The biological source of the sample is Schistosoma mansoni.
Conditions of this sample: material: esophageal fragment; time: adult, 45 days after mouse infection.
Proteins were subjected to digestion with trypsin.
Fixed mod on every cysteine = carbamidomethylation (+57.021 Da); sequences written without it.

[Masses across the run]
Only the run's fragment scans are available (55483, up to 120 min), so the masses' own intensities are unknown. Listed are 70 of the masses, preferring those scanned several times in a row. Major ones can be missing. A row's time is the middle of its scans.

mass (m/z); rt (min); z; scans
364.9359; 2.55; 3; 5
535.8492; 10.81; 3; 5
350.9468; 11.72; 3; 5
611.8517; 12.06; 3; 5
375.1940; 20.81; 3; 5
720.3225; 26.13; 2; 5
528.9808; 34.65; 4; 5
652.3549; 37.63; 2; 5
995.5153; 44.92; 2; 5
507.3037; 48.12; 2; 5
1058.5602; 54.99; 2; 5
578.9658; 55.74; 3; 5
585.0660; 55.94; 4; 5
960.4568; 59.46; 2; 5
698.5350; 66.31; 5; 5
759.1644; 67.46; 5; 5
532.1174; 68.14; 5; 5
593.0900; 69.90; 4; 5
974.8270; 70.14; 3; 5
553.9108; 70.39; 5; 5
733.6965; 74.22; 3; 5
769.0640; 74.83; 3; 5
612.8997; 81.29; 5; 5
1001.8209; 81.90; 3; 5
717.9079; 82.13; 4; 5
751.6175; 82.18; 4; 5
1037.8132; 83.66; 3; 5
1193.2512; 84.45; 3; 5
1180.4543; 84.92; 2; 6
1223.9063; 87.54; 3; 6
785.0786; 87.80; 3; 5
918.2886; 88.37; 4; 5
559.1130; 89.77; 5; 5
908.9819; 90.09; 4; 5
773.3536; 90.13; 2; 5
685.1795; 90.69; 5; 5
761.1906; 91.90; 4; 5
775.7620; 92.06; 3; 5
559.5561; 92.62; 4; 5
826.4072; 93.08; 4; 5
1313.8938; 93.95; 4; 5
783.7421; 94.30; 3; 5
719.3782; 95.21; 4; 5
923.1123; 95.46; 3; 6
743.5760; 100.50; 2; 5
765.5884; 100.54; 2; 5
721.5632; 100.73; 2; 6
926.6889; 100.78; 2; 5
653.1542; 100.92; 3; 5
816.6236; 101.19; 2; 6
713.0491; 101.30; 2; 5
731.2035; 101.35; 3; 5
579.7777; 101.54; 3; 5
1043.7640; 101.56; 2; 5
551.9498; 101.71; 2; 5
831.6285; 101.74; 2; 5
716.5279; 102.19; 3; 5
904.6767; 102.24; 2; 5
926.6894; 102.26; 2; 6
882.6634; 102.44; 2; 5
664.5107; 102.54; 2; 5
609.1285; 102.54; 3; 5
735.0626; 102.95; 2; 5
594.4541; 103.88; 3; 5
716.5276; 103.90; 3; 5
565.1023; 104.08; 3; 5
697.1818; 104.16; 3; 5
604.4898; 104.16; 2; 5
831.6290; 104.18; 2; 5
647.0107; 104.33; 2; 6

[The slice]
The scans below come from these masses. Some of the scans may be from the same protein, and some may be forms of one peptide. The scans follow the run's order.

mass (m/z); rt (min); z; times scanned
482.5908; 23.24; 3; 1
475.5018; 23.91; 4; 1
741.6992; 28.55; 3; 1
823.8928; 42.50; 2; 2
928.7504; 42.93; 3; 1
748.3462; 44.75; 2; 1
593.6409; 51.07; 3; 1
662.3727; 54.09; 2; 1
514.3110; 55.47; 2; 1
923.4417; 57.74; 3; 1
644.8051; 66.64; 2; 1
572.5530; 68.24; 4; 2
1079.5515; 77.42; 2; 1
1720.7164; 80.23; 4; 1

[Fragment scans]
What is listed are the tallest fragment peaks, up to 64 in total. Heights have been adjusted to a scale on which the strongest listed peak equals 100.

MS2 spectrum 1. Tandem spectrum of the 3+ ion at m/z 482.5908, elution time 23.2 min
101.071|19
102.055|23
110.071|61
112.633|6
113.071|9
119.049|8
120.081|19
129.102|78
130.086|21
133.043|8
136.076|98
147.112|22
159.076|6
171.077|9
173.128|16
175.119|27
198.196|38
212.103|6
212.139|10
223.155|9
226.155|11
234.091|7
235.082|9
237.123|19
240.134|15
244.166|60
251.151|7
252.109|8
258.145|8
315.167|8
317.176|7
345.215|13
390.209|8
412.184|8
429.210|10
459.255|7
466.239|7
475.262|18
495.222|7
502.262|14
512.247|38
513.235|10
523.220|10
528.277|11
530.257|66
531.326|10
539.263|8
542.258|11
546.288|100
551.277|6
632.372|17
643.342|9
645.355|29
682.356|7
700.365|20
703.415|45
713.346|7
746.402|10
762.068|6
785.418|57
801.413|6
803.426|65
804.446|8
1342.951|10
Peaks accounted for: 147.112 y1 +K, 244.166 y2 +P, 345.215 y3 +T, 459.255 y4 +N, 546.288 y5 +S, 645.355 y6 +V, 746.402 y7 +T, 803.426 y8 +G, 315.167 b3 +KGE, 429.210 b4 +N, 530.257 b5 +T, 643.342 b6 +L, 700.365 b7 +G, 801.413 b8 +T, 551.277 b11^2 +VSN, 129.102 y1-H2O, 130.086 y1-NH3, 226.155 y2-H2O, 528.277 y5-H2O, 785.418 y8-H2O, 412.184 b4-NH3, 512.247 b5-H2O, 513.235 b5-NH3, 682.356 b7-H2O, 502.262 a5, 159.076 internal-GT, 240.134 internal-GTV-H2O, 258.145 internal-GTV, 102.055 imm. E
Ranking:
1) KGENTLGTVSNTPK, probability 0.98

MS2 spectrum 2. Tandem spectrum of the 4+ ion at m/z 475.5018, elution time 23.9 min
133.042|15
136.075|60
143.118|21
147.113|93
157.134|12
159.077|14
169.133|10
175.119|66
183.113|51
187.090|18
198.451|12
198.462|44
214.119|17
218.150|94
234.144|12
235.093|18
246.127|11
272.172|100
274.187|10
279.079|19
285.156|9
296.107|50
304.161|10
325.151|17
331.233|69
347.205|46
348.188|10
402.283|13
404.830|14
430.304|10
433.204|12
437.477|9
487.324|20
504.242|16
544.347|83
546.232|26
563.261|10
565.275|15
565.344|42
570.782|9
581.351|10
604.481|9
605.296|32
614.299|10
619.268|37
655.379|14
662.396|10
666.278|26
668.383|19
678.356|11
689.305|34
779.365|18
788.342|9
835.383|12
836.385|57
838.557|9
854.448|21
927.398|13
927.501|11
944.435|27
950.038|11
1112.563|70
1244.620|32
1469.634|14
Peaks accounted for: 147.113 y1 +K, 218.150 y2 +A, 331.233 y3 +I, 430.304 y4 +V, 487.324 y5 +G, 544.347 y6 +G, 546.232 b4, 788.342 b6 +QN, 944.435 b7 +R, 570.782 b9^2 +PV, 614.299 b10^2 +S, 655.379 y7-NH3, 668.383 y13-H2O^2, 605.296 b10-H2O^2, 214.119 internal-GGV
Ranking:
1) MREEQNRPVSQGGVIAK, probability 0.99

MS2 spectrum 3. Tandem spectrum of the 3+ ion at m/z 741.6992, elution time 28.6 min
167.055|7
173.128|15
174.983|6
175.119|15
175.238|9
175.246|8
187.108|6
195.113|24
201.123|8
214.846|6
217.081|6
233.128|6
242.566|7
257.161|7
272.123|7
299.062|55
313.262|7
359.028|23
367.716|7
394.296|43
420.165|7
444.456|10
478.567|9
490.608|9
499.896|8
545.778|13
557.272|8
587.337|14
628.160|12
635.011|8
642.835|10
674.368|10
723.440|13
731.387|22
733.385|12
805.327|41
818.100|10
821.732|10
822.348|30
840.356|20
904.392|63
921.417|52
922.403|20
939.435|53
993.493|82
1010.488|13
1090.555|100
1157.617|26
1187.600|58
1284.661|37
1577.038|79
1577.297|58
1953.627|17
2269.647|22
Peaks accounted for: 733.385 y7, 993.493 y9 +PY, 1090.555 y10 +P, 545.778 y10^2, 1187.600 y11 +P, 1284.661 y12 +P, 642.835 y12^2, 840.356 b8, 939.435 b9 +V, 257.161 y2-H2O, 1010.488 y19-H2O^2, 420.165 b4-NH3, 822.348 b8-H2O, 921.417 b9-H2O, 922.403 b9-NH3, 187.108 internal-SV, 195.113 internal-PP
Ranking:
1) QGNHTTNSVPPPPYSATQAQK, probability 0.90

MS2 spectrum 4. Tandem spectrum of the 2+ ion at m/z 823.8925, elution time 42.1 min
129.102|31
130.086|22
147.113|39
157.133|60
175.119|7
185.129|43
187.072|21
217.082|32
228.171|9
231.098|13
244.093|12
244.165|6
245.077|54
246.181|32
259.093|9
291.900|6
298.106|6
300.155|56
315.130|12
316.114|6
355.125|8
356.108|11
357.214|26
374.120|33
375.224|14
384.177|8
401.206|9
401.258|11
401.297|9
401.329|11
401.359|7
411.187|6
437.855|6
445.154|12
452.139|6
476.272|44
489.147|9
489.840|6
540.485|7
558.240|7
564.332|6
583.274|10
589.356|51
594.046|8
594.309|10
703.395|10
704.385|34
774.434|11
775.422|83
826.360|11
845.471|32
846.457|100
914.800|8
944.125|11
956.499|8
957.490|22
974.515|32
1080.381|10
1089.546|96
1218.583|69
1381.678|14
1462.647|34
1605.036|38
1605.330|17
Peaks accounted for: -
Ranking: unassigned

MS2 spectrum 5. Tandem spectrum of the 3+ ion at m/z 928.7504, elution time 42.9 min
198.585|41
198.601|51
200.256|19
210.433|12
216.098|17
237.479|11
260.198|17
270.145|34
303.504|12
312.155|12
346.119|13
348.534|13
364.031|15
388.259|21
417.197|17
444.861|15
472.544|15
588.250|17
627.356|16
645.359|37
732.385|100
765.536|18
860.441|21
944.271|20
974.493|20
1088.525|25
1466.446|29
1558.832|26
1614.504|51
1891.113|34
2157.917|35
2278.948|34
Peaks accounted for: 260.198 y2 +LK, 388.259 y3 +Q, 645.359 y5 +EQ, 732.385 y6 +S, 860.441 y7 +Q, 974.493 y8 +N, 1088.525 y9 +N, 417.197 b4, 627.356 y5-H2O, 270.145 b3-H2O, 346.119 internal-CAN
Ranking:
1) SSLECANVNTSAFSNNNNQSEQQLK, probability 0.90

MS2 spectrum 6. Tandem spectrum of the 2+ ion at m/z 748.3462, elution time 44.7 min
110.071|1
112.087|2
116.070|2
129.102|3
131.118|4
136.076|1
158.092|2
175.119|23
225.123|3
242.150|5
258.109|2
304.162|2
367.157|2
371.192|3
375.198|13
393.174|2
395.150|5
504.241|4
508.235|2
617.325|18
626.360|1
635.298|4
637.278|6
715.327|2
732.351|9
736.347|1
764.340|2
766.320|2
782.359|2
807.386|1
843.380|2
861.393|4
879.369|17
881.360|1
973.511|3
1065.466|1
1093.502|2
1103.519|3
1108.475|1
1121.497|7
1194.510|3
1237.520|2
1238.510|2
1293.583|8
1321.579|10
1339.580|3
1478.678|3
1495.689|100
Peaks accounted for: 175.119 y1 +R, 304.162 y2 +E, 508.235 b4, 637.278 b5 +E, 1321.579 b11, 158.092 y1-NH3, 1293.583 a11, 1495.689 parent, 110.071 imm. H, 112.087 imm. R-NH3
Ranking:
1) QHQNEAQIENER, probability 0.35

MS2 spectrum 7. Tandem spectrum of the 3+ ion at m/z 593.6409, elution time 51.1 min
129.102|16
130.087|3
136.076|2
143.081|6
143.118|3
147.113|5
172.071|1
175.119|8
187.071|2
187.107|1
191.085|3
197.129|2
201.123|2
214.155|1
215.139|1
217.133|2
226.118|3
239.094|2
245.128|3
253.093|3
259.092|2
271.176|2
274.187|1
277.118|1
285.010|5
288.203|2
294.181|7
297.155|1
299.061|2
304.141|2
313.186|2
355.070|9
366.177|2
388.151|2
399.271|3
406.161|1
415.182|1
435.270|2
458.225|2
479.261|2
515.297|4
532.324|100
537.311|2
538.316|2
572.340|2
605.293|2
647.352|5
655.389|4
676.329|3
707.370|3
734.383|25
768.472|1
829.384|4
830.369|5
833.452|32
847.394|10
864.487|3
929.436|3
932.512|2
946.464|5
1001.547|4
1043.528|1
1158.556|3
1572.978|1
Peaks accounted for: 175.119 y1 +R, 288.203 y2 +I, 435.270 y3 +F, 532.324 y4 +P, 647.352 y5 +D, 734.383 y6 +S, 833.452 y7 +V, 932.512 y8 +V, 458.225 b4, 605.293 b5 +F, 676.329 b6 +A, 847.394 b8 +NG, 946.464 b9 +V, 271.176 y2-NH3, 515.297 y4-NH3, 829.384 b8-H2O, 830.369 b8-NH3, 929.436 b9-NH3, 172.071 internal-NG, 187.107 internal-VS, 217.133 internal-PF-CO, 245.128 internal-PF, 259.092 internal-EE, 277.118 internal-EF, 388.151 internal-EEF-H2O, 406.161 internal-EEF
Ranking:
1) AKEEFANGVVSDPFIR, probability 0.98

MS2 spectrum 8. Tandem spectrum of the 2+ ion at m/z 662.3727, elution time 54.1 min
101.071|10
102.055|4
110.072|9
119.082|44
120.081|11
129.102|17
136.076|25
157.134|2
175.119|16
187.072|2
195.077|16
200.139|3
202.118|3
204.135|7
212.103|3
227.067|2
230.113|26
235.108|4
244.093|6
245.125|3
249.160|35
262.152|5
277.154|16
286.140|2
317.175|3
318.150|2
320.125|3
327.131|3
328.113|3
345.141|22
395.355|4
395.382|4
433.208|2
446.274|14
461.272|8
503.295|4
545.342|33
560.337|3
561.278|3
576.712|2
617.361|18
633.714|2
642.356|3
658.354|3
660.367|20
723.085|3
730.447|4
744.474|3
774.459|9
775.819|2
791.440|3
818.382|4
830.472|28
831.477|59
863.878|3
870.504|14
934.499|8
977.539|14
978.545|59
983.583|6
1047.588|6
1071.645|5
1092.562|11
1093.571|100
Peaks accounted for: 204.135 y2 +GK, 461.272 y5 +GTV, 560.337 y6 +V, 617.361 y7 +G, 730.447 y8 +L, 934.499 y10 +GM(+15.99), 1047.588 y11 +L, 277.154 b2 +IY, 129.102 y1-H2O, 870.504 y10-CH4SO, 983.583 y11-CH4SO, 249.160 a2, 136.076 imm. Y
Ranking:
1) IYLGM(+15.99)LGVGTVGK, probability 0.99
Likely co-fragmented peptide: TQDFGIDVAISR/2 at m/z 661.34, with 175.119 y1, 230.113 b2, 262.152 y2, 345.141 b3, 446.274 y4, 545.342 y5, 660.367 y6, 830.472 y8, 977.539 y9, 1092.562 y10

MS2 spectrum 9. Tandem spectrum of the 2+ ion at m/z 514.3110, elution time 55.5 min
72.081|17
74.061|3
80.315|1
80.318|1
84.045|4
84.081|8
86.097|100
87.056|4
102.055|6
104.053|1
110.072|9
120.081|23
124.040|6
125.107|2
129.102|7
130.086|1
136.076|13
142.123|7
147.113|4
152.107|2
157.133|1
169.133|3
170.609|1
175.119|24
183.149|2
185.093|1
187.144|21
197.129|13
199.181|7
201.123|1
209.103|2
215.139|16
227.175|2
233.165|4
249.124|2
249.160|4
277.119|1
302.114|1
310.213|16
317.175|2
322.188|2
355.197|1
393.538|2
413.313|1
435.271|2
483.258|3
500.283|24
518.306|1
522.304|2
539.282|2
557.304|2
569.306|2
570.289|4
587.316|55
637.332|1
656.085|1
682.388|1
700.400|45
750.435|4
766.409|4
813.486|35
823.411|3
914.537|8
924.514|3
Peaks accounted for: 175.119 y1 +R, 500.283 y4 +PLD, 587.316 y5 +S, 700.400 y6 +L, 813.486 y7 +L, 914.537 y8 +T, 215.139 b2 +LT, 483.258 y4-NH3, 569.306 y5-H2O, 570.289 y5-NH3, 682.388 y6-H2O, 197.129 b2-H2O, 310.213 b3-H2O, 187.144 a2, 185.093 internal-SP, 199.181 internal-LL-CO, 201.123 internal-LS, 227.175 internal-LL, 74.061 imm. T, 86.097 imm. L/I
Ranking:
1) LTLLSPLDR, probability 0.99

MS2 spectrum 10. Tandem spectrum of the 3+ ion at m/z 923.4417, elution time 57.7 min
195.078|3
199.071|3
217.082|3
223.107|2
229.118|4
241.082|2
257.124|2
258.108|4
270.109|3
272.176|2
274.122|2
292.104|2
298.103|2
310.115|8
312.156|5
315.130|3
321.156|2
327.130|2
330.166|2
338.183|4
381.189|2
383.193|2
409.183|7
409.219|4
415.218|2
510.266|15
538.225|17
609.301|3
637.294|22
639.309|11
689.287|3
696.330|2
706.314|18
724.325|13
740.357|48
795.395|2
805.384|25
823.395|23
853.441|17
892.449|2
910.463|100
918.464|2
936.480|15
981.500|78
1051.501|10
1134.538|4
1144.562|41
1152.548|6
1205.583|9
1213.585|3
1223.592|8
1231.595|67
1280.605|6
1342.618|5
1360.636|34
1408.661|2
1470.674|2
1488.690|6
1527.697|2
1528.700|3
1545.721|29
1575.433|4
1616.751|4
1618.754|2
Peaks accounted for: 338.183 y2 +YR, 409.219 y3 +A, 510.266 y4 +T, 639.309 y5 +E, 740.357 y6 +T, 853.441 y7 +I, 910.463 y8 +G, 981.500 y9 +A, 1144.562 y10 +Y, 1231.595 y11 +S, 1360.636 y12 +E, 1488.690 y13 +Q, 1545.721 y14 +G, 1616.751 y15 +A, 310.115 b3 +GHD, 409.183 b4 +V, 538.225 b5 +E, 637.294 b6 +V, 724.325 b7 +S, 823.395 b8 +V, 936.480 b9 +L, 1051.501 b10 +D, 1152.548 b11 +T, 1223.592 b12 +A, 1280.605 b13 +G, 1408.661 b14 +Q, 321.156 y2-NH3, 892.449 y8-H2O, 1213.585 y11-H2O, 1342.618 y12-H2O, 1470.674 y13-H2O, 1527.697 y14-H2O, 1528.700 y14-NH3, 292.104 b3-H2O, 706.314 b7-H2O, 805.384 b8-H2O, 918.464 b9-H2O, 1134.538 b11-H2O, 1205.583 b12-H2O, 696.330 b14-NH3^2, 381.189 a4, 609.301 a6, 795.395 a8, 199.071 internal-DT-H2O, 217.082 internal-DT, 229.118 internal-VE, 257.124 internal-AGQ, 258.108 internal-QE, 312.156 internal-LDT-H2O, 315.130 internal-GQE, 330.166 internal-LDT, 415.218 internal-VEVS
Ranking:
1) GHDVEVSVLDTAGQESYAGITETAYR, probability 0.98

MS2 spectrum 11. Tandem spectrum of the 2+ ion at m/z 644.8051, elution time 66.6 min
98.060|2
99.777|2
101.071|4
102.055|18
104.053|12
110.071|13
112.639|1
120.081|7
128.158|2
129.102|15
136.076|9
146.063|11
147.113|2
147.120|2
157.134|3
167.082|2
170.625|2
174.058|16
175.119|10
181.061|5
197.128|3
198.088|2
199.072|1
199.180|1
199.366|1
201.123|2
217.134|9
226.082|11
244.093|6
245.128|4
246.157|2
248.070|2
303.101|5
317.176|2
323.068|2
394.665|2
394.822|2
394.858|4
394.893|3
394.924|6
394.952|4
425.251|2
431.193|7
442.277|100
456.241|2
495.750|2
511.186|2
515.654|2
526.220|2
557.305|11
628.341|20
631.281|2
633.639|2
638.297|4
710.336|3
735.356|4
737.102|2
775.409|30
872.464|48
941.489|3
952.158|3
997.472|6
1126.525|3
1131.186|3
Peaks accounted for: 175.119 y1 +R, 246.157 y2 +A, 442.277 y4 +PV, 557.305 y5 +D, 628.341 y6 +A, 775.409 y7 +F, 872.464 y8 +P, 174.058 b1 +(+42.01)-M, 303.101 b2 +E, 425.251 y4-NH3, 146.063 a1, 197.128 internal-PV, 217.134 internal-PF-CO, 226.082 internal-EN-H2O, 244.093 internal-EN, 245.128 internal-PF, 431.193 internal-PFAD, 102.055 imm. E, 104.053 imm. M, 120.081 imm. F
Ranking:
1) (+42.01)-MENPFADPVAR, probability 0.99

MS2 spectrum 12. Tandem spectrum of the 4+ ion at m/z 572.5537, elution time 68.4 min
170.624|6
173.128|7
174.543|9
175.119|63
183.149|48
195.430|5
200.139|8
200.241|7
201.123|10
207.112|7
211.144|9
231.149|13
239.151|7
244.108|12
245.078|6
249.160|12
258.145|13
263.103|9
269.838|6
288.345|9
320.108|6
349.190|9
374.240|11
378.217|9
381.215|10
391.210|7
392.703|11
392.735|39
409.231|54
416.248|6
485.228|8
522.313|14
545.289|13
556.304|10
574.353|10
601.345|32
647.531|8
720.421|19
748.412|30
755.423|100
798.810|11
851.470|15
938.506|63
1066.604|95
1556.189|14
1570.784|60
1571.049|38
Peaks accounted for: 175.119 y1 +R, 409.231 y3 +PH, 522.313 y4 +L, 851.470 y7 +SEL, 938.506 y8 +S, 391.210 b3 +SFR, 601.345 b5 +PI, 748.412 b6 +F, 207.112 a2, 720.421 a6
Ranking:
1) SFRPIFFDEPLSSELLPHR, probability 0.90

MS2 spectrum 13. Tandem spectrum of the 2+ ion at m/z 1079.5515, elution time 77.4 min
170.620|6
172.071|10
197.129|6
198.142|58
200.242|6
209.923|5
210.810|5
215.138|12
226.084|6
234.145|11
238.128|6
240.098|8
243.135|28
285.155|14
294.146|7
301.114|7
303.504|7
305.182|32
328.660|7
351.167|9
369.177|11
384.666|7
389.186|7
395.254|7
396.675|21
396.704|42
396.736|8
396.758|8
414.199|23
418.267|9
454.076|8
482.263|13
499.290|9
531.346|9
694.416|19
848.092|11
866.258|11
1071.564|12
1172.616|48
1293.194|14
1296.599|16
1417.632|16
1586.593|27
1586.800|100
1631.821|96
Peaks accounted for: 234.145 y2 +SK, 305.182 y3 +A, 418.267 y4 +I, 531.346 y5 +L, 694.416 y6 +Y, 1071.564 y9 +TFE, 1172.616 y10 +T, 1631.821 y15, 243.135 b2 +IE, 414.199 b4 +NG, 215.138 a2, 285.155 internal-NGI, 301.114 internal-ENG
Ranking:
1) IENGIGSDSLTTFEYLIASK, probability 0.99

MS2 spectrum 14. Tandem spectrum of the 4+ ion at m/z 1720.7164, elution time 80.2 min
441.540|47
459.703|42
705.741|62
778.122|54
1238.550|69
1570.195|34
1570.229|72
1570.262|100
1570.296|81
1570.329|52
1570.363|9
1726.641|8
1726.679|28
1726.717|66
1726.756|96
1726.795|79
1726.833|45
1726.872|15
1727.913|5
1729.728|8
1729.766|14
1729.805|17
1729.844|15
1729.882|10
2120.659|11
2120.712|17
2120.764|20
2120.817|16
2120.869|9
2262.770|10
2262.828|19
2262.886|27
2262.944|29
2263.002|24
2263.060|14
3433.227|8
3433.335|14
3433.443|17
Peaks accounted for: -
Ranking: unidentified

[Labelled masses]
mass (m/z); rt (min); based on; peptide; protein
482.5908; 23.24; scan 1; KGENTLGTVSNTPK; Islet cell autoantigen, putative (A0A3Q0KL51)
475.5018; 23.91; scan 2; MREEQNRPVSQGGVIAK; Secretory carrier-associated membrane protein (G4VH48)
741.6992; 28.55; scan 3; QGNHTTNSVPPPPYSATQAQK; Secretory carrier-associated membrane protein (G4VH48)
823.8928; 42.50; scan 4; unknown; -
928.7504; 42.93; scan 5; SSLECANVNTSAFSNNNNQSEQQLK; Islet cell autoantigen, putative (A0A3Q0KL51)
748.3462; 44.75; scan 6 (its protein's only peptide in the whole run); QHQNEAQIENER (only a guess); Putative DNA double-strand break repair rad50 ATPase (G4VAX9), if the peptide is right (rests on one peptide)
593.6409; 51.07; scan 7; AKEEFANGVVSDPFIR; Secretory carrier-associated membrane protein (G4VH48)
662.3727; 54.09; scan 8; IYLGM(+15.99)LGVGTVGK; Uncharacterized protein (A0A5K4F3V1)
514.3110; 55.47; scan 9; LTLLSPLDR; Islet cell autoantigen, putative (A0A3Q0KL51)
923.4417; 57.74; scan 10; GHDVEVSVLDTAGQESYAGITETAYR; Uncharacterized protein (A0A5K4F3V1)
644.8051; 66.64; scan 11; (+42.01)-MENPFADPVAR; Secretory carrier-associated membrane protein (G4VH48)
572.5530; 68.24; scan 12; SFRPIFFDEPLSSELLPHR; DUF862 domain-containing protein (A0A3Q0KGT8)
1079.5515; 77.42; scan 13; IENGIGSDSLTTFEYLIASK; DUF862 domain-containing protein (A0A3Q0KGT8)
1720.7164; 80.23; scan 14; unknown; -

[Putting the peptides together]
- Scans 1, 5 and 9: 3 peptides of Islet cell autoantigen, putative (A0A3Q0KL51). These scans cover residues 127-135 and 482-520 of its 559 residues.
- Scans 2, 3, 7 and 11: 4 peptides of Secretory carrier-associated membrane protein (G4VH48). These scans cover residues 1-11, 47-67, 96-112 and 295-310 of its 334 residues.
- Scans 8 and 10: 2 peptides of Uncharacterized protein (A0A5K4F3V1). These scans cover residues 8-20 and 52-77 of its 164 residues.
- Scans 12 and 13: 2 peptides of DUF862 domain-containing protein (A0A3Q0KGT8). These scans cover residues 177-195 and 503-522 of its 536 residues.